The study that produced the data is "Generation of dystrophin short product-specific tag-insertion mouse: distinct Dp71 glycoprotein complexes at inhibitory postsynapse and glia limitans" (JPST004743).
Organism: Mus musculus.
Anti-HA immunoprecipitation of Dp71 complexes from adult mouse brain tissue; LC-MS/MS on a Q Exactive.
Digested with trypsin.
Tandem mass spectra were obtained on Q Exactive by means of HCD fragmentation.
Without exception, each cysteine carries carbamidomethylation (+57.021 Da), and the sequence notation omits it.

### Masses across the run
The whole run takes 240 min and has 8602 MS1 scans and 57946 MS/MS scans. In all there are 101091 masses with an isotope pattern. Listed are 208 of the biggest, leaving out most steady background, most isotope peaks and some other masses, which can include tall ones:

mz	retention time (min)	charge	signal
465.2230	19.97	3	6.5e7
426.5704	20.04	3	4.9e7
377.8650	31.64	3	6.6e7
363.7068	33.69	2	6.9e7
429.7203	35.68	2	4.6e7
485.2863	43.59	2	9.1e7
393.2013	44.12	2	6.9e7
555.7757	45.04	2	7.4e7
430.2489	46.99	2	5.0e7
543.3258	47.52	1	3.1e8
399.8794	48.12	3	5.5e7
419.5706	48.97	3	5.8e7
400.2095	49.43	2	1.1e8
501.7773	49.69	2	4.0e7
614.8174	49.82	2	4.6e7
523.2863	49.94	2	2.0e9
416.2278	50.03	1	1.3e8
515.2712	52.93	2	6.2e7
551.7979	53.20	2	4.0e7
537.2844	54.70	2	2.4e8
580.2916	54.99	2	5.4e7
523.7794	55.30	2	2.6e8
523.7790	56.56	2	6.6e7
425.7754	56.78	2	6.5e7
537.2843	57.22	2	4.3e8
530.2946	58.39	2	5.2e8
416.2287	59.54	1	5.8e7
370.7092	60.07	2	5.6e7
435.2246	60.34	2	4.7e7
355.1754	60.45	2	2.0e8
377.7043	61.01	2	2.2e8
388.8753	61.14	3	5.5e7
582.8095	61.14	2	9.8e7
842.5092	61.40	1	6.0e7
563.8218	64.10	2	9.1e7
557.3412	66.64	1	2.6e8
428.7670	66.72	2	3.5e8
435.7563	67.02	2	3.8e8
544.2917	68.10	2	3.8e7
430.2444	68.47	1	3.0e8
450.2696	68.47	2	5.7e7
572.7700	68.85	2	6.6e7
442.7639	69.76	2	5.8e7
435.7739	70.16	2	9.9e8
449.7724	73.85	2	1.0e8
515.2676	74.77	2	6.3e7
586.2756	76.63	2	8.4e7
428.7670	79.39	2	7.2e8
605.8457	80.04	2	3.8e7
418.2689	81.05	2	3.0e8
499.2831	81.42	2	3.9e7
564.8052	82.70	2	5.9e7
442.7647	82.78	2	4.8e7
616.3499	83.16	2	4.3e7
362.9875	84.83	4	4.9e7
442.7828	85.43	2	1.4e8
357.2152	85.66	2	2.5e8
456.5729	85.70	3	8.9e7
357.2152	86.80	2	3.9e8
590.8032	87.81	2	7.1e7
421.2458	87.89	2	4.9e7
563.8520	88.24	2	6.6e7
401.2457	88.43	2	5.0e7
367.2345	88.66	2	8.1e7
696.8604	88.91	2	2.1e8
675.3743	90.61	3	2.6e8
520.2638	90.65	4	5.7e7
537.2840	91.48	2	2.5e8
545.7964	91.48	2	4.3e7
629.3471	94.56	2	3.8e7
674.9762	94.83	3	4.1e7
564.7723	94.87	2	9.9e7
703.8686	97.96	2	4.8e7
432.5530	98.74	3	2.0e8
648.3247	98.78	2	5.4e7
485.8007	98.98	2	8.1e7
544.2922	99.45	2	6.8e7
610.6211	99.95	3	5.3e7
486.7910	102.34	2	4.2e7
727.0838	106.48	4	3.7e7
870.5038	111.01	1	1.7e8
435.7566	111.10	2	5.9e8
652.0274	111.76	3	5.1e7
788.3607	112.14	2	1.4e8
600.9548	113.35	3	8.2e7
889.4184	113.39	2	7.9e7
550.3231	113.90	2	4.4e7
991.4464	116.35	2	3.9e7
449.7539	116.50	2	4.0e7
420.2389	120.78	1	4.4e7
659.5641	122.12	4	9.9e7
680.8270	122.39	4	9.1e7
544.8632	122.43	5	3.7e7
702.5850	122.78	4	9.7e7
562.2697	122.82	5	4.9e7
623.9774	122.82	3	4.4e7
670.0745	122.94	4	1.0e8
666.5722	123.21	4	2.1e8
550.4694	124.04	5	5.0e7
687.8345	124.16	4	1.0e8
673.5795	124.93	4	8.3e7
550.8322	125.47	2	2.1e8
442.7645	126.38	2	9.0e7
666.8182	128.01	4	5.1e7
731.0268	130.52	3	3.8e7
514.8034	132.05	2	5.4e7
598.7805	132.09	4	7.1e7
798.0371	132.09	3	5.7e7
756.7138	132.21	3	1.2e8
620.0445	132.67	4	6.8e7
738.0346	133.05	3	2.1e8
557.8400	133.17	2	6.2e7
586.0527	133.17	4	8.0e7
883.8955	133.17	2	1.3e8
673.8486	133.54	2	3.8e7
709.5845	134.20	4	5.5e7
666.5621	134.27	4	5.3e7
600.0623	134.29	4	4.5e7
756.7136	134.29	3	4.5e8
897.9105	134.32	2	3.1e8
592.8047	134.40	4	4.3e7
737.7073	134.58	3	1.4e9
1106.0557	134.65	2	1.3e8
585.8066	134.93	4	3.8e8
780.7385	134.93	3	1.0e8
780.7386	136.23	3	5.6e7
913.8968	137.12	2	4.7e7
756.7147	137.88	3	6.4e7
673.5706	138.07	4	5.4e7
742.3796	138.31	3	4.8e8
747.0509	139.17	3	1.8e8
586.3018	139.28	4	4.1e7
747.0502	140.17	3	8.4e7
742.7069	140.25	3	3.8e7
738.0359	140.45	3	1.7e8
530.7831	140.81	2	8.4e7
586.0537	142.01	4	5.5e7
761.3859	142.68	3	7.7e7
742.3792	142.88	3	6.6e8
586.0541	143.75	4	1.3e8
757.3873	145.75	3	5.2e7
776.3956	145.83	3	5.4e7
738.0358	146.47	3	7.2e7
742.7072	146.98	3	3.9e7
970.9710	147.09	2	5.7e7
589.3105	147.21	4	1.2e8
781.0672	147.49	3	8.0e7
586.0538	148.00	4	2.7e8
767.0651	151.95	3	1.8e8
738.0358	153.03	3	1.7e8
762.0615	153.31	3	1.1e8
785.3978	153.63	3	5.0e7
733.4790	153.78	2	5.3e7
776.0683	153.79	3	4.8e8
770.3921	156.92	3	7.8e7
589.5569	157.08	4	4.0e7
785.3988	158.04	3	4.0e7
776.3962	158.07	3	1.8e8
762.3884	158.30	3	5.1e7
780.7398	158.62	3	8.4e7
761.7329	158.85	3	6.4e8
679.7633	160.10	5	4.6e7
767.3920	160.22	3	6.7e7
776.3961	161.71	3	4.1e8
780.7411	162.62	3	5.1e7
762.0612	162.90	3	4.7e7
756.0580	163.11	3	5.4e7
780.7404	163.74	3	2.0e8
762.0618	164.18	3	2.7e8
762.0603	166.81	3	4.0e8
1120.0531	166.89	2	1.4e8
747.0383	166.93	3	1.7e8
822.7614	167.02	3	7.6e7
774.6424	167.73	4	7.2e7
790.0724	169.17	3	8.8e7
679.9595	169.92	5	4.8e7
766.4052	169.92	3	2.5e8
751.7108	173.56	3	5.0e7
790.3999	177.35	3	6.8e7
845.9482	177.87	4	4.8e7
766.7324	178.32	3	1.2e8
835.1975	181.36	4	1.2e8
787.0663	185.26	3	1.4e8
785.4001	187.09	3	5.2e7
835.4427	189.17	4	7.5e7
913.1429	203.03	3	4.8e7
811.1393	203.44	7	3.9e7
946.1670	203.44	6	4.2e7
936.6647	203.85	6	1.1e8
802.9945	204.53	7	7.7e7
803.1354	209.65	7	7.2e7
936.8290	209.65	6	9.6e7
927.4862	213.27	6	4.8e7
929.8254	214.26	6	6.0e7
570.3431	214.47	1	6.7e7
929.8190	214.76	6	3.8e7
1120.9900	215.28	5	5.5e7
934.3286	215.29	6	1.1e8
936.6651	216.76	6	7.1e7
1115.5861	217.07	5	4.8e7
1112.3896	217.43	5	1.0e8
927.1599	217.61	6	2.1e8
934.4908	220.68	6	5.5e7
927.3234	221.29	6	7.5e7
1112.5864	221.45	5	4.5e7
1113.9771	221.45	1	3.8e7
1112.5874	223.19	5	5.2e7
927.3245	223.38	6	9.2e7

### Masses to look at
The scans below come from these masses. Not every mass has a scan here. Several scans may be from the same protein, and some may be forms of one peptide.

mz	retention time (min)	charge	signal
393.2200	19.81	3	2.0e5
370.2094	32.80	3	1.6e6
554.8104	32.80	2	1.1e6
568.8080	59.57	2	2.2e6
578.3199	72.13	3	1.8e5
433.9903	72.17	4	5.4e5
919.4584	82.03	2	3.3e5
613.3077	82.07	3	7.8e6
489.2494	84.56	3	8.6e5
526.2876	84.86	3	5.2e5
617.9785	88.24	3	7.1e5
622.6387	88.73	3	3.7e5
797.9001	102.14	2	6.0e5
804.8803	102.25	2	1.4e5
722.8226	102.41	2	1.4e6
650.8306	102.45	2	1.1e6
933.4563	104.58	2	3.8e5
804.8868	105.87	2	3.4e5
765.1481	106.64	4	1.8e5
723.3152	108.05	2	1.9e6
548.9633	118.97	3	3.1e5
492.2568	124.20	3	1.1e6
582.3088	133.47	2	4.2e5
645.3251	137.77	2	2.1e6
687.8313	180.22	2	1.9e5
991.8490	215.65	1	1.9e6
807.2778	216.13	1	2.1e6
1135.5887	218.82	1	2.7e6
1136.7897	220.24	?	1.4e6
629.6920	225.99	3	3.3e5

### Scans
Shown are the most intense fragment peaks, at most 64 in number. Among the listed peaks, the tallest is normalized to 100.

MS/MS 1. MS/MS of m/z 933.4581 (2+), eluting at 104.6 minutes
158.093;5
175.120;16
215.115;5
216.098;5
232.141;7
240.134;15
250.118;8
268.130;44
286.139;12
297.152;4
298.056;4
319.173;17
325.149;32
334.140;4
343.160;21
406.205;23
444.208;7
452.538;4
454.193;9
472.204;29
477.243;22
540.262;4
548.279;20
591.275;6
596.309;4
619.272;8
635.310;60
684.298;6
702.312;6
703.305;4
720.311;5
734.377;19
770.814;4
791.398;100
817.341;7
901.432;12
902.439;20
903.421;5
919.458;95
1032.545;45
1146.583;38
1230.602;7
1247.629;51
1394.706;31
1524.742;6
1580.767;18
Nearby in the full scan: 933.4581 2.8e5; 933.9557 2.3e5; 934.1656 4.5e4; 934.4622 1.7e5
Proposed peptide: (fo)-EKGEFTNLQGVSAASSGR
Confidence: more likely than not
Not ruled out: EK(fo)GEFTNLQGVSAASSGR, less likely
Localization is not certain.
Source protein: Tripartite motif-containing protein 3 (Trim3, Q9R1R2)
Matched peaks (best match): y(1) = 175.120, y(2) = 232.141, y(3) = 319.173, y(4) = 406.205, y(5) = 477.243, y(6) = 548.279, y(7) = 635.310, y(8) = 734.377, y(9) = 791.398, y(10) = 919.458, y(11) = 1032.545, y(12) = 1146.583, y(13) = 1247.629, y(14) = 1394.706, y(16) = 1580.767, b(2) = 286.139, b(3) = 343.160, b(4) = 472.204, b(5) = 619.272, b(6) = 720.311, y(1)-NH3 = 158.093, y(2)-NH3 = 215.115, y(10)-NH3 = 902.439, y(13)-NH3 = 1230.602, b(2)-H2O = 268.130, b(3)-H2O = 325.149, b(4)-H2O = 454.193, b(6)-H2O = 702.312, b(7)-NH3 = 817.341, a(4) = 444.208, a(5) = 591.275, int. TN = 216.098, int. GEF = 334.140

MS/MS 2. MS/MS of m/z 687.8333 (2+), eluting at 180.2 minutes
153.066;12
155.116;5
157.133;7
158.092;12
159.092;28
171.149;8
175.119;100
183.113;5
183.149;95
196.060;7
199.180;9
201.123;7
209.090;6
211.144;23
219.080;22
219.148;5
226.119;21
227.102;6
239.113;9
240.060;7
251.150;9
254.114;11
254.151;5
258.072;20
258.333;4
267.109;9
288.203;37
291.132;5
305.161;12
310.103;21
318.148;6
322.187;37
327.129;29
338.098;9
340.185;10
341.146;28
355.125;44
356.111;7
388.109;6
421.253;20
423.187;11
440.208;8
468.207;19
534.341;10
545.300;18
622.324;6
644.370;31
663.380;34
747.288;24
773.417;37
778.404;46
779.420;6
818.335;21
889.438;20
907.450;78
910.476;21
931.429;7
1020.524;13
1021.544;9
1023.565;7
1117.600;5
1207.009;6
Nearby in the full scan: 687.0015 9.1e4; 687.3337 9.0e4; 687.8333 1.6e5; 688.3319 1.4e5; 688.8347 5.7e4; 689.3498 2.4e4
Proposed peptide: (fo)-DNPIEDELVFR
Confidence: highly likely
Not ruled out: none
Source protein: Tripartite motif-containing protein 3 (Trim3, Q9R1R2)
Matched peaks: y(1) = 175.119, y(2) = 322.187, y(3) = 421.253, y(4) = 534.341, y(5) = 663.380, y(6) = 778.404, y(7) = 907.450, y(8) = 1020.524, y(9) = 1117.600, b(2) = 258.072, b(3) = 355.125, b(4) = 468.207, y(1)-NH3 = 158.092, y(2)-NH3 = 305.161, y(7)-H2O = 889.438, b(2)-H2O = 240.060, b(3)-NH3 = 338.098, a(3) = 327.129, int. PI-CO = 183.149, int. PI = 211.144, int. PIE = 340.185

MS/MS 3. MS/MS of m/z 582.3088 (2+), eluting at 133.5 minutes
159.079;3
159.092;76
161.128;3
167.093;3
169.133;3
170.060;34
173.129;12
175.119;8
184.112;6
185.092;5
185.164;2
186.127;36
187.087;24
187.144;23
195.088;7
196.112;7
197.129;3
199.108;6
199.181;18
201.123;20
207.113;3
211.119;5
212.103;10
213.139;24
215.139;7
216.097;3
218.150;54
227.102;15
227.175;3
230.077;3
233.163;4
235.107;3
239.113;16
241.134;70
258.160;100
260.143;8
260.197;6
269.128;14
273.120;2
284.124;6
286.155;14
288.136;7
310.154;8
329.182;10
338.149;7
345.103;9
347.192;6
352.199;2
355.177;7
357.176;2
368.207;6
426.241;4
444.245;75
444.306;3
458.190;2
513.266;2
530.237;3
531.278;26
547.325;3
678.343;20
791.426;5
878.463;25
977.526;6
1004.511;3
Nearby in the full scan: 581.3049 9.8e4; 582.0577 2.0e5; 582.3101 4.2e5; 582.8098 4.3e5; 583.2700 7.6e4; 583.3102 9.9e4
Proposed peptide: unknown

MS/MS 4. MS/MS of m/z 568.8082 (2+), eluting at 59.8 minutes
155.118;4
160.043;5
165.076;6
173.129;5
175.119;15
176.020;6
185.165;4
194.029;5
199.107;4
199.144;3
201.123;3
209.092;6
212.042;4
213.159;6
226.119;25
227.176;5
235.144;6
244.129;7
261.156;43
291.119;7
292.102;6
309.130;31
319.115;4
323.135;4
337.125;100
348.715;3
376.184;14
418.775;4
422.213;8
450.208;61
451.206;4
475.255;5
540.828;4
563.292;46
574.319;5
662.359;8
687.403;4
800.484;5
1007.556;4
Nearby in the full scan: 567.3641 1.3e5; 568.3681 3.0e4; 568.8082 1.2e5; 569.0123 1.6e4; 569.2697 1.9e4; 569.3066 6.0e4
Proposed peptide: (fo)-NGHIIVVDNK
Confidence: highly likely
Not ruled out: none
Source protein: Tripartite motif-containing protein 3 (Trim3, Q9R1R2) (or a close relative)
Matched peaks: y(2) = 261.156, y(3) = 376.184, y(4) = 475.255, y(5) = 574.319, y(6) = 687.403, y(7) = 800.484, b(3) = 337.125, b(4) = 450.208, b(5) = 563.292, b(6) = 662.359, y(2)-NH3 = 244.129, b(3)-H2O = 319.115, a(3) = 309.130, a(4) = 422.213, int. IV-CO = 185.165, int. VV = 199.144, int. IV = 213.159, int. II = 227.176

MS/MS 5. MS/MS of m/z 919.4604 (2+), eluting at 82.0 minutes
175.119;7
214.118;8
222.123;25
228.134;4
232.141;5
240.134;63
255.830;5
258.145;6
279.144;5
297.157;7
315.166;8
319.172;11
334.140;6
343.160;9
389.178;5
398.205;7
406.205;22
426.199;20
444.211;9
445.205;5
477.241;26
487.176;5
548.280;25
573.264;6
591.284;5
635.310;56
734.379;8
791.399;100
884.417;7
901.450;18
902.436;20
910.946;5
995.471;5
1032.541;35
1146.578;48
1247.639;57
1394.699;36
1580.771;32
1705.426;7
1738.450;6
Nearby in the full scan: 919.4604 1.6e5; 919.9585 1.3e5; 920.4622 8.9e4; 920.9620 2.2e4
Proposed peptide: EKGEFTNLQGVSAASSGR
Confidence: almost certain
Not ruled out: none
Source protein: Tripartite motif-containing protein 3 (Trim3, Q9R1R2)
Matched peaks: y(1) = 175.119, y(2) = 232.141, y(3) = 319.172, y(4) = 406.205, y(5) = 477.241, y(6) = 548.280, y(7) = 635.310, y(8) = 734.379, y(9) = 791.399, y(11) = 1032.541, y(12) = 1146.578, y(13) = 1247.639, y(14) = 1394.699, y(16) = 1580.771, b(2) = 258.145, b(3) = 315.166, b(4) = 444.211, b(5) = 591.284, y(4)-NH3 = 389.178, b(2)-H2O = 240.134, b(3)-H2O = 297.157, b(4)-H2O = 426.199, b(5)-H2O = 573.264, b(8)-H2O = 901.450, b(8)-NH3 = 902.436, prec-NH3++ = 910.946, int. NL = 228.134, int. GEF = 334.140

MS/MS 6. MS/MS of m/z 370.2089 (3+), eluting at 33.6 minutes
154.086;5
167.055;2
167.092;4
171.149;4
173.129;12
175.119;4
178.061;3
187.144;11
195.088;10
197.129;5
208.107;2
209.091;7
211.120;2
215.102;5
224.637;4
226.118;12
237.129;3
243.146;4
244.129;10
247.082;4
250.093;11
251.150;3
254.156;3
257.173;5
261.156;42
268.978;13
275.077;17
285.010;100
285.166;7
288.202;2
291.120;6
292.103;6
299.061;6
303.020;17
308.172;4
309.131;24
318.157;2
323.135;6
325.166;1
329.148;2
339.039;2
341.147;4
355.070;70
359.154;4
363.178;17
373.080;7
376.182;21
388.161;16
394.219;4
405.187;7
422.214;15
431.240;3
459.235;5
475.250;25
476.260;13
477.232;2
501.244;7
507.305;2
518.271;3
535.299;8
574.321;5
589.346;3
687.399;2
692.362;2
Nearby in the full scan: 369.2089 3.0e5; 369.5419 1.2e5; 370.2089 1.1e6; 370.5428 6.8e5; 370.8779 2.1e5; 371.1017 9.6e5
Compared with scan 4, this peptide measures about 28.00 Da lighter. The peaks in common include scan 4's y(2), y(3), y(4), y(5) and y(6). Moved by the same mass: scan 4's b(3) to 309.131, b(4) to 422.214, b(5) to 535.299.
Proposed peptide: NGHIIVVDNK
Confidence: almost certain
Not ruled out: none
Source protein: Tripartite motif-containing protein 3 (Trim3, Q9R1R2) (or a close relative)
Matched peaks: y(2) = 261.156, y(3) = 376.182, y(4) = 475.250, y(5) = 574.321, y(6) = 687.399, b(3) = 309.131, b(4) = 422.214, b(5) = 535.299, y(2)-H2O = 243.146, y(2)-NH3 = 244.129, y(3)-NH3 = 359.154, b(3)-H2O = 291.120, b(3)-NH3 = 292.103, b(4)-NH3 = 405.187, b(5)-NH3 = 518.271, a(4) = 394.219, a(5) = 507.305, int. GHI = 308.172, int. VDN = 329.148

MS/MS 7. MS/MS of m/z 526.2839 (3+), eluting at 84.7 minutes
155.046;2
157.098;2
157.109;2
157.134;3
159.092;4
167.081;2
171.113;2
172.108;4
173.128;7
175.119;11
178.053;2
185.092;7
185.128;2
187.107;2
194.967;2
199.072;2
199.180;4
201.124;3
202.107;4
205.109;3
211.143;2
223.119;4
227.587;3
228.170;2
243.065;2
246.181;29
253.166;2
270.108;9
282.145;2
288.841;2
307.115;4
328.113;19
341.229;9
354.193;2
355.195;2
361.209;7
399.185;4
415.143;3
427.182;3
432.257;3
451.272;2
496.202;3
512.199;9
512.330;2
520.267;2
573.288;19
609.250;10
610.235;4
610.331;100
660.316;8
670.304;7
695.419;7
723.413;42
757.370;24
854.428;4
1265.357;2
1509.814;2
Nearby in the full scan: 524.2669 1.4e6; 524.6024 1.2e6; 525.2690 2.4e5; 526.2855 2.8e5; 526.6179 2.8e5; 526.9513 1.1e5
Proposed peptide: ALRPGDLPPSPDDVK
Confidence: almost certain
Not ruled out: none
Source protein: Tripartite motif-containing protein 3 (Trim3, Q9R1R2)
Matched peaks: y(2) = 246.181, y(3) = 361.209, y(5) = 573.288, y(6) = 660.316, y(7) = 757.370, y(8) = 854.428, b(2) = 185.128, b(3) = 341.229, b(6) = 610.331, b(7) = 723.413, y(2)-H2O = 228.170, a(2) = 157.134, a(7) = 695.419, int. PS-CO = 157.098, int. PS-H2O = 167.081, int. PS = 185.092, int. LP = 211.143, int. PGD = 270.108, int. PPS = 282.145, int. PDD = 328.113, int. SPDD = 415.143, int. PDDV = 427.182, int. PSPDD = 512.199, int. PPSPDD = 609.250

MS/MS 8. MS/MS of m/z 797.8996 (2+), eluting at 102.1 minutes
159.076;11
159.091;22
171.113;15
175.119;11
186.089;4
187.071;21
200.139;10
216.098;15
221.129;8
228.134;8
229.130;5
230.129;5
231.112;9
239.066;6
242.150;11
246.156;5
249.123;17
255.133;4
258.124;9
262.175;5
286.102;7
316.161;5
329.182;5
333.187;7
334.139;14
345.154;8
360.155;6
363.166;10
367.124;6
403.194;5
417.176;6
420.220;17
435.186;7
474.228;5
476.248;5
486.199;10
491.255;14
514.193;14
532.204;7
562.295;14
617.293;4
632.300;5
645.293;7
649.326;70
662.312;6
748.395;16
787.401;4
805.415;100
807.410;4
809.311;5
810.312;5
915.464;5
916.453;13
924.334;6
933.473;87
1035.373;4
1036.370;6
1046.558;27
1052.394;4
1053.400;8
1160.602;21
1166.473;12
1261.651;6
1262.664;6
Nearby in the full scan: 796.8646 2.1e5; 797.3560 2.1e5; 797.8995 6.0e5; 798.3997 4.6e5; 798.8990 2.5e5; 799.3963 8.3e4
Proposed peptide: GEFTNLQGVSAASSGR(me)
Confidence: more likely than not
Not ruled out: none
Source protein: Tripartite motif-containing protein 3 (Trim3, Q9R1R2), if the peptide is right
Matched peaks: y(2) = 246.156, y(3) = 333.187, y(4) = 420.220, y(5) = 491.255, y(6) = 562.295, y(7) = 649.326, y(8) = 748.395, y(9) = 805.415, y(10) = 933.473, y(11) = 1046.558, y(12) = 1160.602, y(13) = 1261.651, b(2) = 187.071, b(3) = 334.139, b(4) = 435.186, b(6) = 662.312, y(2)-NH3 = 229.130, y(3)-NH3 = 316.161, y(4)-NH3 = 403.194, y(5)-NH3 = 474.228, y(7)-NH3 = 632.300, y(9)-H2O = 787.401, y(10)-H2O = 915.464, y(10)-NH3 = 916.453, b(4)-H2O = 417.176, b(5)-NH3 = 532.204, b(6)-NH3 = 645.293, a(2) = 159.076, int. QG = 186.089, int. NL-CO = 200.139, int. TN = 216.098, int. FT-CO = 221.129, int. NL = 228.134, int. FT-H2O = 231.112, int. LQ = 242.150, int. FT = 249.123, int. TNL = 329.182, int. FTN-H2O = 345.154, int. FTN = 363.166, int. FTNL = 476.248, y(13) 13C = 1262.664

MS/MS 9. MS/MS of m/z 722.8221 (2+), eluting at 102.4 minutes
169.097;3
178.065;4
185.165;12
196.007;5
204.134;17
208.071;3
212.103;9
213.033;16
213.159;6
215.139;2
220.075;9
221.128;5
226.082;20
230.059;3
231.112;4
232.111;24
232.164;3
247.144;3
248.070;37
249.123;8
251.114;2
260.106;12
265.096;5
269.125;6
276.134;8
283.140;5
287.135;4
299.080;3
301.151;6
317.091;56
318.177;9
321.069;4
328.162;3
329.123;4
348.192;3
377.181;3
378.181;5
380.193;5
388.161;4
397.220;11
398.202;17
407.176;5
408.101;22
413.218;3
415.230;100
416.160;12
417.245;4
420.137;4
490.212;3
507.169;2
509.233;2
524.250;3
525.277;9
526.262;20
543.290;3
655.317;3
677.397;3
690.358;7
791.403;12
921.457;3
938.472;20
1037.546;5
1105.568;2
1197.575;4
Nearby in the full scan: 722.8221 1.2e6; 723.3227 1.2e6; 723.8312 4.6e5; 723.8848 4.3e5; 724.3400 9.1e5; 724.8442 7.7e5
Proposed peptide: SCCVFTFQPNGK
Confidence: almost certain
Not ruled out: none
Source protein: Tripartite motif-containing protein 3 (Trim3, Q9R1R2)
Matched peaks: y(2) = 204.134, y(3) = 318.177, y(4) = 415.230, y(5) = 543.290, y(6) = 690.358, y(7) = 791.403, y(8) = 938.472, y(9) = 1037.546, y(10) = 1197.575, b(2) = 248.070, b(3) = 408.101, b(4) = 507.169, y(3)-NH3 = 301.151, y(4)-H2O = 397.220, y(4)-NH3 = 398.202, y(5)-NH3 = 526.262, b(2)-H2O = 230.059, a(2) = 220.075, int. PN = 212.103, int. FT-CO = 221.128, int. FT-H2O = 231.112, int. CV-CO = 232.111, int. VF = 247.144, int. FT = 249.123, int. CV = 260.106, int. PNG = 269.125, int. FQ = 276.134, int. CC = 321.069, int. VFT = 348.192, int. TFQ = 377.181, int. CVF = 407.176, int. CCV = 420.137, int. FTFQ = 524.250

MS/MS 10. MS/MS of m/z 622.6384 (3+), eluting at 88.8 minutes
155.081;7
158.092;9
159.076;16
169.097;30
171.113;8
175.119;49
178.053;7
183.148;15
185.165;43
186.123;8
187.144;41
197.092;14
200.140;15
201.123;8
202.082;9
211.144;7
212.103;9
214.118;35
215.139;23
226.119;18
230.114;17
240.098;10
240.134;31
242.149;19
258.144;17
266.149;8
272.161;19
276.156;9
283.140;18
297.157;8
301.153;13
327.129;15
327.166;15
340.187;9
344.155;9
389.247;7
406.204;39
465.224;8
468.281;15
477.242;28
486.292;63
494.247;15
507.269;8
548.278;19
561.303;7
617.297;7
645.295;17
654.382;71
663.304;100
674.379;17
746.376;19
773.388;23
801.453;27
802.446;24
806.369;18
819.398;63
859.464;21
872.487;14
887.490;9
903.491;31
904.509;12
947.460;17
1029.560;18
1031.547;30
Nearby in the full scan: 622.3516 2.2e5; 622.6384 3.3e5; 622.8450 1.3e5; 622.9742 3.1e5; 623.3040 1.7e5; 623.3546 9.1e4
Relative to scan 5, this peptide measures about 27.99 Da heavier. Recurring here: that scan's b(2), y(1), y(4), y(5) and y(6). Shifted by that mass: scan 5's y(7) to 663.304, y(9) to 819.398.
Proposed peptide: EKGEFTNLQGVS(fo)AASSGR
Confidence: highly likely
Not ruled out: none
Source protein: Tripartite motif-containing protein 3 (Trim3, Q9R1R2)
Matched peaks: y(1) = 175.119, y(4) = 406.204, y(5) = 477.242, y(6) = 548.278, y(7) = 663.304, y(9) = 819.398, y(10) = 947.460, b(2) = 258.144, b(7) = 806.369, y(1)-NH3 = 158.092, y(7)-H2O = 645.295, y(10)-H2O++ = 465.224, b(2)-H2O = 240.134, b(3)-H2O = 297.157, int. AAS-H2O = 212.103, int. AAS = 230.114

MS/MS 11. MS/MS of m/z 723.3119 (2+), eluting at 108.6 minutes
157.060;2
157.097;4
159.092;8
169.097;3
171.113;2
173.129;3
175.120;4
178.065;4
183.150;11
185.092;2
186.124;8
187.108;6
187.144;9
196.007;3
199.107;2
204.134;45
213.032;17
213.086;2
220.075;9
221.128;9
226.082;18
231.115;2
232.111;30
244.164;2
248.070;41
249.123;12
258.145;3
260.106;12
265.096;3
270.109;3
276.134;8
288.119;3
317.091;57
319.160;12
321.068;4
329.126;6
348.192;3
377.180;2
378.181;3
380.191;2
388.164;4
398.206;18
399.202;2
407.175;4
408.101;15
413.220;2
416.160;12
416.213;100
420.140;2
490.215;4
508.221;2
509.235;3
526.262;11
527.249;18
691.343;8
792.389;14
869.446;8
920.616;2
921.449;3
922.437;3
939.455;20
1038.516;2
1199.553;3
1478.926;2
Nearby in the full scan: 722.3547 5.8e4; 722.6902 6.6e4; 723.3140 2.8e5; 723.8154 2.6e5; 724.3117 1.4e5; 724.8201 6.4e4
Compared with scan 9, the neutral mass is about 0.98 Da heavier. Shared peaks include scan 9's b(2), b(3) and y(2). Shifted by that mass: scan 9's y(3) to 319.160, y(4) to 416.213, y(6) to 691.343, y(7) to 792.389, y(8) to 939.455.
Proposed peptide: SCCVFTFQPN(deam)GK
Confidence: almost certain
Not ruled out: none
Source protein: Tripartite motif-containing protein 3 (Trim3, Q9R1R2)
Matched peaks: y(2) = 204.134, y(3) = 319.160, y(4) = 416.213, y(6) = 691.343, y(7) = 792.389, y(8) = 939.455, y(9) = 1038.516, b(2) = 248.070, b(3) = 408.101, y(2)-H2O = 186.124, y(2)-NH3 = 187.108, y(4)-H2O = 398.206, y(5)-NH3 = 527.249, y(8)-H2O = 921.449, y(8)-NH3 = 922.437, a(2) = 220.075, int. PN(deam)-CO = 185.092, int. PN(deam) = 213.086, int. FT-CO = 221.128, int. FT-H2O = 231.115, int. CV-CO = 232.111, int. FT = 249.123, int. CV = 260.106, int. PN(deam)G = 270.109, int. FQ = 276.134, int. CC = 321.068, int. VFT = 348.192, int. TFQ = 377.180, int. CVF = 407.175, int. CCV = 420.140, int. CVFT = 508.221

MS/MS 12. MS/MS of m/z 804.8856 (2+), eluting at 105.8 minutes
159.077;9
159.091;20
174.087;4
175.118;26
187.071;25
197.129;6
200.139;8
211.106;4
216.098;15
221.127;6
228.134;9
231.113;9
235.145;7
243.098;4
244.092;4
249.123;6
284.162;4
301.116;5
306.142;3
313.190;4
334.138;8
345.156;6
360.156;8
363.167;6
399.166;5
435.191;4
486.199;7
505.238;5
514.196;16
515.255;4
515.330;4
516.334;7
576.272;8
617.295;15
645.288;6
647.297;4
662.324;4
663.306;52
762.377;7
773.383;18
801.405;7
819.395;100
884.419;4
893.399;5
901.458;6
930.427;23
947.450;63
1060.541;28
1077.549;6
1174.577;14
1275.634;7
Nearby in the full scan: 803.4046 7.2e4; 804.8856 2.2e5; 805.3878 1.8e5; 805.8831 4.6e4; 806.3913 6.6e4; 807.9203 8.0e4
Proposed peptide: GEFTNLQGVSAASS(fo)GR
Confidence: about even
Not ruled out: GEFTNLQGVSAAS(fo)SGR, about even
Localization is not certain.
Source protein: Tripartite motif-containing protein 3 (Trim3, Q9R1R2)
Matched peaks (best match): y(1) = 175.118, y(5) = 505.238, y(6) = 576.272, y(7) = 663.306, y(8) = 762.377, y(9) = 819.395, y(10) = 947.450, y(11) = 1060.541, y(12) = 1174.577, y(13) = 1275.634, b(2) = 187.071, b(3) = 334.138, b(4) = 435.191, b(6) = 662.324, y(10)-NH3 = 930.427, b(6)-NH3 = 645.288, a(2) = 159.077, a(3) = 306.142, int. NL-CO = 200.139, int. TN = 216.098, int. FT-CO = 221.127, int. NL = 228.134, int. FT-H2O = 231.113, int. FT = 249.123, int. FTN-H2O = 345.156, int. FTN = 363.167

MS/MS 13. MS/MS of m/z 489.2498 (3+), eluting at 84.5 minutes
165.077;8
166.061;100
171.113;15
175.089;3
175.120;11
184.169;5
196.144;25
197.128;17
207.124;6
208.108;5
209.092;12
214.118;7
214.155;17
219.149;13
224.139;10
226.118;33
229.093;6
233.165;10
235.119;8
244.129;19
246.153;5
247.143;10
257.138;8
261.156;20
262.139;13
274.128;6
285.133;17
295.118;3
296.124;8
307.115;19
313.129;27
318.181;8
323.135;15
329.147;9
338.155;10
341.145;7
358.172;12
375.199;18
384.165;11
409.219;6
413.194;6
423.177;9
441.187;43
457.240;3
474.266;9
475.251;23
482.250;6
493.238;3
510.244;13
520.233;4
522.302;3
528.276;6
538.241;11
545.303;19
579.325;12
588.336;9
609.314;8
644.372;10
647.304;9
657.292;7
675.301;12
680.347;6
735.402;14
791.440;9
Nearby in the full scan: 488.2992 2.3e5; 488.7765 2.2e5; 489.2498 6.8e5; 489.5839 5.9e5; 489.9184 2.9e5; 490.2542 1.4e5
Proposed peptide: (fo)-HFAGPHFVAVNNK
Confidence: highly likely
Not ruled out: none
Source protein: Tripartite motif-containing protein 3 (Trim3, Q9R1R2)
Matched peaks: y(2) = 261.156, y(3) = 375.199, y(4) = 474.266, y(5) = 545.303, y(6) = 644.372, y(7) = 791.440, b(1) = 166.061, b(2) = 313.129, b(3) = 384.165, b(4) = 441.187, b(5) = 538.241, b(6) = 675.301, b(6)++ = 338.155, y(2)-NH3 = 244.129, y(3)-NH3 = 358.172, y(4)-NH3 = 457.240, y(5)-NH3 = 528.276, b(2)-H2O = 295.118, b(4)-H2O = 423.177, b(5)-H2O = 520.233, b(6)-H2O = 657.292, b(6)-H2O++ = 329.147, a(2) = 285.133, a(4) = 413.194, a(5) = 510.244, a(6) = 647.304, int. VA = 171.113, int. PH-CO = 207.124, int. VN = 214.118, int. FV-CO = 219.149, int. AGP = 226.118, int. NN = 229.093, int. PH = 235.119, int. FV = 247.143, int. FVA = 318.181

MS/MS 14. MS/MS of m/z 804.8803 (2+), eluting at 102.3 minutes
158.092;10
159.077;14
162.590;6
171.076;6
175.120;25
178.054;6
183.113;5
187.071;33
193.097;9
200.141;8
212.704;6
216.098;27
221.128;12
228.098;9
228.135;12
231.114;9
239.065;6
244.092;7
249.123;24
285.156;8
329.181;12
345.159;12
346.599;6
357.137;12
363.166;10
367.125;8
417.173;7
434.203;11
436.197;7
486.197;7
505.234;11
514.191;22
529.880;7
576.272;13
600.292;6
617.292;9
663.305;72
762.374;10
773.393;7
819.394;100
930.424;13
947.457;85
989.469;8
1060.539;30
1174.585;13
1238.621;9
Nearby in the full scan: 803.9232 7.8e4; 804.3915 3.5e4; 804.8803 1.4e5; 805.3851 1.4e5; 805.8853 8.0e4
Proposed peptide: GEFTNLQGVSAAS(fo)SGR
Confidence: about even
Not ruled out: GEFTNLQGVSAASS(fo)GR, about even
Localization is not certain.
Source protein: Tripartite motif-containing protein 3 (Trim3, Q9R1R2)
Matched peaks (best match): y(1) = 175.120, y(4) = 434.203, y(5) = 505.234, y(6) = 576.272, y(7) = 663.305, y(8) = 762.374, y(9) = 819.394, y(10) = 947.457, y(11) = 1060.539, y(12) = 1174.585, b(2) = 187.071, y(1)-NH3 = 158.092, y(10)-NH3 = 930.424, b(4)-H2O = 417.173, a(2) = 159.077, int. NL-CO = 200.141, int. TN = 216.098, int. FT-CO = 221.128, int. NL = 228.135, int. FT-H2O = 231.114, int. FT = 249.123, int. QGV = 285.156, int. TNL = 329.181, int. FTN = 363.166

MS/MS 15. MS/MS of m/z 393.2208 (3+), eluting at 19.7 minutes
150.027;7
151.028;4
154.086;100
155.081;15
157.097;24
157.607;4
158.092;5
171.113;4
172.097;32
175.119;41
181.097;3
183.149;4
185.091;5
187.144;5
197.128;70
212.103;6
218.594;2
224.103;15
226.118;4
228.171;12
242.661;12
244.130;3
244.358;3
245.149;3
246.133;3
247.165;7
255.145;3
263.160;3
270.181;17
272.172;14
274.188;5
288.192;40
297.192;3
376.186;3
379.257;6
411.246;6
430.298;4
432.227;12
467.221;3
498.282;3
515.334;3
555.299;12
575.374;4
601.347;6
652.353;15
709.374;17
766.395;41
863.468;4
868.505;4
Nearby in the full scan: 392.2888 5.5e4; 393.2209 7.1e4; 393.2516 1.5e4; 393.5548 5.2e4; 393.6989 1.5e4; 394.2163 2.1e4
Proposed peptide: VKSPGGPGSHVR
Confidence: almost certain
Not ruled out: none
Source protein: Tripartite motif-containing protein 3 (Trim3, Q9R1R2)
Matched peaks: y(1) = 175.119, y(2) = 274.188, y(3) = 411.246, y(4) = 498.282, y(5) = 555.299, y(6) = 652.353, y(7) = 709.374, y(8) = 766.395, y(9)++ = 432.227, b(2) = 228.171, y(1)-NH3 = 158.092, b(3)-H2O = 297.192, int. PGG = 212.103

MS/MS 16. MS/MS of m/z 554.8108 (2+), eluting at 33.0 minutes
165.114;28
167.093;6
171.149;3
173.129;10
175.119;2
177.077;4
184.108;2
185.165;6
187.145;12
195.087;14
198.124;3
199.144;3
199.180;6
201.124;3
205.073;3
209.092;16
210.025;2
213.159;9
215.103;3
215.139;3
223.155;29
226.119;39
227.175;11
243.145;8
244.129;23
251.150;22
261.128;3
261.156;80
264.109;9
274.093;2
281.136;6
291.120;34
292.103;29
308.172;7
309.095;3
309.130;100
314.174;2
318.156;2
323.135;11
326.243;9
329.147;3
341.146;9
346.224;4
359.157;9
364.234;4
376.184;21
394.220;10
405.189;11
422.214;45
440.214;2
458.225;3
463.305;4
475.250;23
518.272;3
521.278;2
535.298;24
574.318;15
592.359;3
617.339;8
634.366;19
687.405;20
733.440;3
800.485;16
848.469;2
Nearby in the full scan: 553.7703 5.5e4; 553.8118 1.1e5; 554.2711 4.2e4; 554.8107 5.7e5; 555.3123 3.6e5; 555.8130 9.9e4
Same neutral mass as scan 6, at another charge. The peaks in common include that scan's b(3), b(4), b(5), y(2), y(3), y(4), y(5) and y(6).
Proposed peptide: NGHIIVVDNK
Confidence: almost certain
Not ruled out: none
Source protein: Tripartite motif-containing protein 3 (Trim3, Q9R1R2) (or a close relative)
Matched peaks: y(2) = 261.156, y(3) = 376.184, y(4) = 475.250, y(5) = 574.318, y(6) = 687.405, y(7) = 800.485, b(3) = 309.130, b(4) = 422.214, b(5) = 535.298, b(6) = 634.366, b(7) = 733.440, b(8) = 848.469, y(2)-H2O = 243.145, y(2)-NH3 = 244.129, y(3)-NH3 = 359.157, y(4)-NH3 = 458.225, b(3)-H2O = 291.120, b(3)-NH3 = 292.103, b(4)-NH3 = 405.189, b(5)-NH3 = 518.272, b(6)-NH3 = 617.339, a(3) = 281.136, a(4) = 394.220, int. GH-CO = 167.093, int. VV-CO = 171.149, int. IV-CO = 185.165, int. GH = 195.087, int. VV = 199.144, int. II-CO = 199.180, int. IV = 213.159, int. VD = 215.103, int. HI-CO = 223.155, int. II = 227.175, int. HI = 251.150, int. GHI = 308.172, int. IIV = 326.243, int. VDN = 329.147, int. HII = 364.234, int. HIIV = 463.305

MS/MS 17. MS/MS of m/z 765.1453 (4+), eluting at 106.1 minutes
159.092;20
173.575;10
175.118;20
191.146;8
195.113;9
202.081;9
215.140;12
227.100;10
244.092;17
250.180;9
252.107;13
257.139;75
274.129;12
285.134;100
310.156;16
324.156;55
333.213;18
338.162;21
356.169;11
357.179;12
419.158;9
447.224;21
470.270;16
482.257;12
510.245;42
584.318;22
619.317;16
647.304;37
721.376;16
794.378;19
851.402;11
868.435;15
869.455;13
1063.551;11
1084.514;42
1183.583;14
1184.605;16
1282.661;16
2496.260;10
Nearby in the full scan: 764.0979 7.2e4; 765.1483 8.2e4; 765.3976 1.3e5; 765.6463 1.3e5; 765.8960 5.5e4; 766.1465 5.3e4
Proposed peptide: HFAGPHFVAVNNKNEIVVTDFHNHSVK
Confidence: almost certain
Not ruled out: none
Source protein: Tripartite motif-containing protein 3 (Trim3, Q9R1R2)
Matched peaks: y(3) = 333.213, y(4) = 470.270, y(5) = 584.318, y(6) = 721.376, y(7) = 868.435, y(9) = 1084.514, y(10) = 1183.583, y(11) = 1282.661, b(2) = 285.134, b(3) = 356.169, b(5) = 510.245, b(6) = 647.304, b(6)++ = 324.156, b(7) = 794.378, b(8)++ = 447.224, b(10) = 1063.551, y(7)-NH3 = 851.402, b(3)-H2O = 338.162, a(2) = 257.139, int. NE = 244.092, int. HN = 252.107, int. NEI = 357.179

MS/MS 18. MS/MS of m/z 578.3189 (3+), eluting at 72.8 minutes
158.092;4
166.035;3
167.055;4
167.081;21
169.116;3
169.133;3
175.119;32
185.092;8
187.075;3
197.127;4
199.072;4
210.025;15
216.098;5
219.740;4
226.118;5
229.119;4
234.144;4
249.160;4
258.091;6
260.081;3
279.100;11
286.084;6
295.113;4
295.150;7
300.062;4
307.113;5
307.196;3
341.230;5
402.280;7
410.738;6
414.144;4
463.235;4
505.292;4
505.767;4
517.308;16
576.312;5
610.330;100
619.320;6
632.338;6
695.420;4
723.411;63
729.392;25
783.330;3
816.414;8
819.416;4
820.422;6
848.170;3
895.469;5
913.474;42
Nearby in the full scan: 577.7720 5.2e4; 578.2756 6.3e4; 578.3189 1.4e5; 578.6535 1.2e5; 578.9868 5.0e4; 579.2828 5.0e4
Against scan 7, the neutral mass is about 156.11 Da heavier. Recurring here: scan 7's b(3), b(6) and b(7). Moved by the same mass: that scan's y(2) to 402.280 (y(3) here), y(3) to 517.308 (y(4) here), y(5) to 729.392 (y(6) here), y(6) to 816.414 (y(7) here), y(7) to 913.474 (y(8) here).
Proposed peptide: ALRPGDLPPSPDDVKR
Confidence: almost certain
Not ruled out: none
Source protein: Tripartite motif-containing protein 3 (Trim3, Q9R1R2)
Matched peaks: y(1) = 175.119, y(3) = 402.280, y(4) = 517.308, y(5) = 632.338, y(6) = 729.392, y(7) = 816.414, y(8) = 913.474, y(9)++ = 505.767, b(3) = 341.230, b(6) = 610.330, b(7) = 723.411, b(8)++ = 410.738, y(1)-NH3 = 158.092, y(8)-H2O = 895.469, a(7) = 695.420, int. PS-H2O = 167.081, int. PS = 185.092, int. DL = 229.119

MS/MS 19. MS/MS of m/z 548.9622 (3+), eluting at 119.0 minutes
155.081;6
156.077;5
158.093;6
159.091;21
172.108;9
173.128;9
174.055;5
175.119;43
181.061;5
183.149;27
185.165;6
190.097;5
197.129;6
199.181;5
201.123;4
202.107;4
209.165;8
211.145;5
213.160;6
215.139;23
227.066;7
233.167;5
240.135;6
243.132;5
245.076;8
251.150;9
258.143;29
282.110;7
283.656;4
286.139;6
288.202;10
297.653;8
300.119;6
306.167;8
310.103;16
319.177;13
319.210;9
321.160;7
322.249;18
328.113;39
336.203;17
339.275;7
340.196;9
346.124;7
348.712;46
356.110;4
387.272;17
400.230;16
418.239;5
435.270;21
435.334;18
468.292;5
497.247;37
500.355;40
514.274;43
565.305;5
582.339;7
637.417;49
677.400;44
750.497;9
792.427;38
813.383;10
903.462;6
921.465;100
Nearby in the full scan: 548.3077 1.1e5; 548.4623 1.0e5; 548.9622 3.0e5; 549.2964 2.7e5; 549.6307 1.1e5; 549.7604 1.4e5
Proposed peptide: RKDNPIEDELVFR(me)
Confidence: more likely than not
Not ruled out: none
Source protein: Tripartite motif-containing protein 3 (Trim3, Q9R1R2), if the peptide is right
Matched peaks: y(2) = 336.203, y(3) = 435.270, y(5) = 677.400, y(6) = 792.427, y(7) = 921.465, b(3) = 400.230, b(4) = 514.274, b(5)++ = 306.167, y(1)-NH3 = 172.108, y(2)-NH3 = 319.177, y(3)-NH3 = 418.239, y(7)-H2O = 903.462, b(4)-NH3 = 497.247, b(5)-NH3++ = 297.653

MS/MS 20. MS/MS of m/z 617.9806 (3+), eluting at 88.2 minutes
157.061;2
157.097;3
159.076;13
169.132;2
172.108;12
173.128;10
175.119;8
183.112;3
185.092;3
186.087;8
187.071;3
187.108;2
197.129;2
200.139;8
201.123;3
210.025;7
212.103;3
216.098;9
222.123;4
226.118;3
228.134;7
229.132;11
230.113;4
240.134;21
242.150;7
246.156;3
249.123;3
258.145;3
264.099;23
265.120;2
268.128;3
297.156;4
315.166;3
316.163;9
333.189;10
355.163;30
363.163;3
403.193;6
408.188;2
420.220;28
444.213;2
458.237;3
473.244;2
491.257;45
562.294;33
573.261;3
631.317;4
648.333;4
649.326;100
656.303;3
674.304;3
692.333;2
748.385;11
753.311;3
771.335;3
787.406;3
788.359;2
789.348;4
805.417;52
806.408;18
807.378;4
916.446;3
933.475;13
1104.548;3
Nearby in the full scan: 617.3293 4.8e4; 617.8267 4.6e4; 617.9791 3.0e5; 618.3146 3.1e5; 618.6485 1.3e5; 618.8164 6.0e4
Compared with scan 5, this peptide measures about 14.01 Da heavier. Recurring here: that scan's b(2), b(3) and b(4). Shifted by that mass: that scan's y(2) to 246.156, y(3) to 333.189, y(4) to 420.220, y(5) to 491.257, y(6) to 562.294.
Proposed peptide: EKGEFTNLQGVSAASSGR(me)
Confidence: more likely than not
Not ruled out: none
Source protein: Tripartite motif-containing protein 3 (Trim3, Q9R1R2), if the peptide is right
Matched peaks: y(2) = 246.156, y(3) = 333.189, y(4) = 420.220, y(5) = 491.257, y(6) = 562.294, y(7) = 649.326, y(9) = 805.417, y(10) = 933.475, b(2) = 258.145, b(3) = 315.166, b(4) = 444.213, y(1)-NH3 = 172.108, y(2)-NH3 = 229.132, y(3)-NH3 = 316.163, y(4)-NH3 = 403.193, y(5)-H2O = 473.244, y(9)-H2O = 787.406, y(10)-NH3 = 916.446, y(10)-H2O++ = 458.237, b(2)-H2O = 240.134, b(3)-H2O = 297.156, b(7)-H2O = 788.359, b(7)-NH3 = 789.348, int. GV = 157.097, int. SA = 159.076, int. QG = 186.087, int. GE = 187.071, int. VS = 187.108, int. NL-CO = 200.139, int. SAA-H2O = 212.103, int. TN = 216.098, int. NL = 228.134, int. SAA = 230.113, int. LQ = 242.150, int. FT = 249.123

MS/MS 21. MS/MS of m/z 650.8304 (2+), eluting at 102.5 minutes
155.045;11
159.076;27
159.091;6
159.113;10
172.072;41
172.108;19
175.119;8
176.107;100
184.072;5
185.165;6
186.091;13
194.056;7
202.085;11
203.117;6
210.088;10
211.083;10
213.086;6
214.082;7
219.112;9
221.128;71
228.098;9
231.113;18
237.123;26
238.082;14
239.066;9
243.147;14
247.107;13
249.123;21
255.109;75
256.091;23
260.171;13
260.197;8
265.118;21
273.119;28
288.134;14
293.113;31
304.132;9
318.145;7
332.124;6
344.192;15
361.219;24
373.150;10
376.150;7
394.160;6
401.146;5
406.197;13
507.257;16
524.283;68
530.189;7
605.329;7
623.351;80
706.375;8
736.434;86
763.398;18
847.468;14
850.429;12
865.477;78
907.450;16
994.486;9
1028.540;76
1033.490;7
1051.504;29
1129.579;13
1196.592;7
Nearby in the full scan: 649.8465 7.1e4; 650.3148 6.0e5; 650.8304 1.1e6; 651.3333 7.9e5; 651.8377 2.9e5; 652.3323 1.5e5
Proposed peptide: NGTYELVYTAR(me)
Confidence: more likely than not
Not ruled out: none
Source protein: Tripartite motif-containing protein 3 (Trim3, Q9R1R2), if the peptide is right
Matched peaks: y(2) = 260.171, y(3) = 361.219, y(4) = 524.283, y(5) = 623.351, y(6) = 736.434, y(7) = 865.477, y(8) = 1028.540, y(9) = 1129.579, b(2) = 172.072, b(3) = 273.119, y(1)-NH3 = 172.108, y(2)-NH3 = 243.147, y(3)-NH3 = 344.192, y(4)-NH3 = 507.257, y(7)-H2O = 847.468, b(2)-NH3 = 155.045, b(3)-H2O = 255.109, b(3)-NH3 = 256.091, int. GT = 159.076, int. TY-CO = 237.123, int. TY-H2O = 247.107, int. TY = 265.118, int. YE = 293.113, int. TYE-H2O = 376.150, int. TYE = 394.160, int. YEL = 406.197

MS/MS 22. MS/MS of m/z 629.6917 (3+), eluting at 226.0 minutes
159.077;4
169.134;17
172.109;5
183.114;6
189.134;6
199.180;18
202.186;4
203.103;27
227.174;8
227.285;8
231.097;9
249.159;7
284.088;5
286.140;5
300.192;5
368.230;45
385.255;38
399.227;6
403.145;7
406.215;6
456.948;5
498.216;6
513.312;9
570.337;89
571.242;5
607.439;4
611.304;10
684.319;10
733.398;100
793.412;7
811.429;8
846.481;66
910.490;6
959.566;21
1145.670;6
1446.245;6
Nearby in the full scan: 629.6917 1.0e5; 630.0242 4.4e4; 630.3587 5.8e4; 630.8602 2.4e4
Proposed peptide: TEGDLLLSVLLYGQPVR(me)
Confidence: highly likely
Not ruled out: none
Source protein: Tripartite motif-containing protein 3 (Trim3, Q9R1R2)
Matched peaks: y(1) = 189.134, y(3) = 385.255, y(4) = 513.312, y(5) = 570.337, y(6) = 733.398, y(7) = 846.481, y(8) = 959.566, y(10) = 1145.670, b(2) = 231.097, b(4) = 403.145, y(1)-NH3 = 172.109, y(3)-NH3 = 368.230, b(5)-H2O = 498.216, b(6)-H2O = 611.304, b(9)-H2O = 910.490, a(2) = 203.103, int. LL-CO = 199.180, int. LL = 227.174, int. GDL = 286.140, int. LSV = 300.192

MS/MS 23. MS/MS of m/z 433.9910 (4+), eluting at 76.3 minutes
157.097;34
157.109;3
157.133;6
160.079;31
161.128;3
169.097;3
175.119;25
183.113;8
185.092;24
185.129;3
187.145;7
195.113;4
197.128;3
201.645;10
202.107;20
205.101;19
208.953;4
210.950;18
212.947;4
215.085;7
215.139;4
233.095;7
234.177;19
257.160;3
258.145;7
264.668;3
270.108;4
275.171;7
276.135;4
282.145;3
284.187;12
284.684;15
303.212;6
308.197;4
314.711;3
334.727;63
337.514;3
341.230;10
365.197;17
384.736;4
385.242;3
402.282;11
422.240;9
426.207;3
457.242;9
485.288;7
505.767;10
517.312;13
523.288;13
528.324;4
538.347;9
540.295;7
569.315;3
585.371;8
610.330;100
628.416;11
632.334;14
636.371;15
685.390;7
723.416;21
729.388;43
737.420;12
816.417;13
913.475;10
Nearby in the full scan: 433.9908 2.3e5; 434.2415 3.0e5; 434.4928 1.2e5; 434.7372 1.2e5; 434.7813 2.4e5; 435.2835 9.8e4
The same neutral mass as scan 18, at another charge, but 4 min later. The peaks in common include scan 18's y(1), y(3), y(4), y(5), y(6), y(7), y(8) and y(9)++.
Proposed peptide: ALRPGDLPPSPDDVKR
Confidence: almost certain
Not ruled out: none
Source protein: Tripartite motif-containing protein 3 (Trim3, Q9R1R2)
Matched peaks: y(1) = 175.119, y(2) = 303.212, y(3) = 402.282, y(3)++ = 201.645, y(4) = 517.312, y(5) = 632.334, y(6) = 729.388, y(6)++ = 365.197, y(7) = 816.417, y(8) = 913.475, y(8)++ = 457.242, y(9)++ = 505.767, y(9)+++ = 337.514, b(2) = 185.129, b(3) = 341.230, b(6) = 610.330, b(7) = 723.416, y(1)-H2O = 157.109, a(2) = 157.133, int. PS-CO = 157.097, int. PS = 185.092, int. PP = 195.113, int. PGD = 270.108, int. PPS = 282.145, int. LPP = 308.197, int. RPGD = 426.207

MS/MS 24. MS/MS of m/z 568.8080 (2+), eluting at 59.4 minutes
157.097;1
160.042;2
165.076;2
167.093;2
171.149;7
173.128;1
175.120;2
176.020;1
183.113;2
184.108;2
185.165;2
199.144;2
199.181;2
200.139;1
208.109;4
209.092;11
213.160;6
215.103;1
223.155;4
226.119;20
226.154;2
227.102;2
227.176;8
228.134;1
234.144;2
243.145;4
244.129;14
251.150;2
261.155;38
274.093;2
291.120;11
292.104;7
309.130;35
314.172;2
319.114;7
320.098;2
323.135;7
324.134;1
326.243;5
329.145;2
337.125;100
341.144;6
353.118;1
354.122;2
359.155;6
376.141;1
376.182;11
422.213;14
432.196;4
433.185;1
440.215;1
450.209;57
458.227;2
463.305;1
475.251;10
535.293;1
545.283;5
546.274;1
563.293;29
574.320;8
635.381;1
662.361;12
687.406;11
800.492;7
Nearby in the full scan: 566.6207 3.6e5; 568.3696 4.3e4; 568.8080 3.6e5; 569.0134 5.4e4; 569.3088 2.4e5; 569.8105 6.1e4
Same precursor as scan 4 and at about the same time. The peaks in common include that scan's b(5), b(6), y(2), y(3), y(4), y(5), y(6) and y(7).
Proposed peptide: (fo)-NGHIIVVDNK
Confidence: highly likely
Not ruled out: none
Source protein: Tripartite motif-containing protein 3 (Trim3, Q9R1R2) (or a close relative)
Matched peaks: y(2) = 261.155, y(3) = 376.182, y(4) = 475.251, y(5) = 574.320, y(6) = 687.406, y(7) = 800.492, b(3) = 337.125, b(4) = 450.209, b(5) = 563.293, b(6) = 662.361, y(2)-H2O = 243.145, y(2)-NH3 = 244.129, y(3)-NH3 = 359.155, y(4)-NH3 = 458.227, b(3)-H2O = 319.114, b(3)-NH3 = 320.098, b(4)-H2O = 432.196, b(4)-NH3 = 433.185, b(5)-H2O = 545.283, a(3) = 309.130, a(4) = 422.213, int. VV-CO = 171.149, int. IV-CO = 185.165, int. VV = 199.144, int. II-CO = 199.181, int. IV = 213.160, int. VD = 215.103, int. HI-CO = 223.155, int. II = 227.176, int. HI = 251.150, int. VVD = 314.172, int. IIV = 326.243, int. VDN = 329.145, int. HIIV = 463.305

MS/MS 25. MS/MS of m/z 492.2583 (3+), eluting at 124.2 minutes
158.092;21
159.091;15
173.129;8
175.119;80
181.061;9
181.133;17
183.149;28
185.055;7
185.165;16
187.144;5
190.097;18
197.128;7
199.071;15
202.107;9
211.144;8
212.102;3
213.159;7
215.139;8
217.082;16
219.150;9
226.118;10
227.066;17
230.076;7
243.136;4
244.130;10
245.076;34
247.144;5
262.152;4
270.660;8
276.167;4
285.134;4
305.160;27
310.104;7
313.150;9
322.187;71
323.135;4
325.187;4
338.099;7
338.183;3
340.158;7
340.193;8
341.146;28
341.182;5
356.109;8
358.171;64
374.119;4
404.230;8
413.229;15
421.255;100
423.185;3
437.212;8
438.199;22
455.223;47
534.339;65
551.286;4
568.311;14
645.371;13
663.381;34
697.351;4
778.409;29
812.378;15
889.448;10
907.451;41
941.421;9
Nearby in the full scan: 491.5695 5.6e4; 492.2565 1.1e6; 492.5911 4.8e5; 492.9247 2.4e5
Compared with scan 2, the neutral mass is about 100.10 Da heavier. Recurring here: that scan's y(1), y(2), y(3), y(4), y(5), y(6) and y(7). Shifted by that mass: that scan's b(2) to 358.171 (b(3) here), b(3) to 455.223 (b(4) here), b(4) to 568.311 (b(5) here).
Proposed peptide: KDNPIEDELVFR
Confidence: almost certain
Not ruled out: none
Source protein: Tripartite motif-containing protein 3 (Trim3, Q9R1R2)
Matched peaks: y(1) = 175.119, y(2) = 322.187, y(3) = 421.255, y(4) = 534.339, y(5) = 663.381, y(6) = 778.409, y(7) = 907.451, b(2) = 244.130, b(3) = 358.171, b(4) = 455.223, b(5) = 568.311, b(6) = 697.351, b(7) = 812.378, b(8) = 941.421, y(1)-NH3 = 158.092, y(2)-NH3 = 305.160, y(3)-NH3 = 404.230, y(5)-H2O = 645.371, y(7)-H2O = 889.448, b(2)-H2O = 226.118, b(3)-H2O = 340.158, b(3)-NH3 = 341.146, b(4)-H2O = 437.212, b(4)-NH3 = 438.199, b(5)-NH3 = 551.286, int. PI-CO = 183.149, int. LV-CO = 185.165, int. PI = 211.144, int. NP = 212.102, int. LV = 213.159, int. IE-CO = 215.139, int. ED-CO = 217.082, int. VF-CO = 219.150, int. ED-H2O = 227.066, int. DN = 230.076, int. IE = 243.136, int. ED = 245.076, int. VF = 247.144, int. NPI = 325.187, int. EDE-H2O = 356.109, int. EDE = 374.119

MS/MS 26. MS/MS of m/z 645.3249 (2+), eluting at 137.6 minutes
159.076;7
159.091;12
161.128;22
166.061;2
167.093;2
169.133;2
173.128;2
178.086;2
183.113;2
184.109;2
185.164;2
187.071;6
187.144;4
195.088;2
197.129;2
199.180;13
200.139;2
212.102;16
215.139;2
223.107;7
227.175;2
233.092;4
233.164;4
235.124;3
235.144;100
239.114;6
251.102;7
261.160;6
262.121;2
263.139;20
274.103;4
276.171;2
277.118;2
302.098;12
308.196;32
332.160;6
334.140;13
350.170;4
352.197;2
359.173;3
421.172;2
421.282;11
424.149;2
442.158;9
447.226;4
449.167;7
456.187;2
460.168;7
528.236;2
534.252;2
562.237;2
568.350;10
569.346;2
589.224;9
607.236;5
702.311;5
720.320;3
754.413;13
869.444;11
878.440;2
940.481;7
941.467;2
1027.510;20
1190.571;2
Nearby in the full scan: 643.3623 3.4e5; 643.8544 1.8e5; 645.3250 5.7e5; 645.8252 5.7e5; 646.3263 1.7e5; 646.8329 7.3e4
Proposed peptide: none found

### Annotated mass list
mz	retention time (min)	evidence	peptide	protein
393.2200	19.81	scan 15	VKSPGGPGSHVR	Trim3
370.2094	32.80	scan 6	NGHIIVVDNK	Trim3 (or a close relative)
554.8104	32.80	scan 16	NGHIIVVDNK	Trim3 (or a close relative)
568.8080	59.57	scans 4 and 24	(fo)-NGHIIVVDNK	Trim3 (or a close relative)
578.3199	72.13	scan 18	ALRPGDLPPSPDDVKR	Trim3
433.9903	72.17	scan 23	ALRPGDLPPSPDDVKR	Trim3
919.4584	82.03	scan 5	EKGEFTNLQGVSAASSGR	Trim3
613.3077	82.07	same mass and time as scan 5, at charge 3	EKGEFTNLQGVSAASSGR	Trim3
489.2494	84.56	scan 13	(fo)-HFAGPHFVAVNNK	Trim3
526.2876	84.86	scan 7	ALRPGDLPPSPDDVK	Trim3
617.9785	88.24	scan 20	EKGEFTNLQGVSAASSGR(me) (uncertain)	Trim3, if the peptide is right
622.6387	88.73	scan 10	EKGEFTNLQGVS(fo)AASSGR	Trim3
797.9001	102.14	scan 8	GEFTNLQGVSAASSGR(me) (uncertain)	Trim3, if the peptide is right
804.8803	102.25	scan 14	GEFTNLQGVSAAS(fo)SGR (site uncertain)	Trim3
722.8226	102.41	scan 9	SCCVFTFQPNGK	Trim3
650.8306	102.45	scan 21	NGTYELVYTAR(me) (uncertain)	Trim3, if the peptide is right
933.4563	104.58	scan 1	(fo)-EKGEFTNLQGVSAASSGR (site uncertain)	Trim3
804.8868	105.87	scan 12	GEFTNLQGVSAASS(fo)GR (site uncertain)	Trim3
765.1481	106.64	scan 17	HFAGPHFVAVNNKNEIVVTDFHNHSVK	Trim3
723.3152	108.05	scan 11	SCCVFTFQPN(deam)GK	Trim3
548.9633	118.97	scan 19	RKDNPIEDELVFR(me) (uncertain)	Trim3, if the peptide is right
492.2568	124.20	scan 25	KDNPIEDELVFR	Trim3
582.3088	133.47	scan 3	unlabelled	-
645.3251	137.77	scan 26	unlabelled	-
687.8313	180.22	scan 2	(fo)-DNPIEDELVFR	Trim3
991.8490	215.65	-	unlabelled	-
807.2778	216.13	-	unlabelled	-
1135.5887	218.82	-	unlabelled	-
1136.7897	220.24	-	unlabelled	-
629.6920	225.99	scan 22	TEGDLLLSVLLYGQPVR(me)	Trim3

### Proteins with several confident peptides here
- Scans 1, 2, 4, 5, 6, 7, 9, 10, 11, 12, 13, 14, 15, 16, 17, 18, 22, 23, 24 and 25: 12 peptides of Tripartite motif-containing protein 3 (Trim3, Q9R1R2). These scans cover residues 394-410, 418-433, 435-446, 464-475, 482-499, 586-607 and 621-647 of its 744 residues. 1 of the peptides could also come from a close relative. Scans 8, 19, 20 and 21 may belong here too.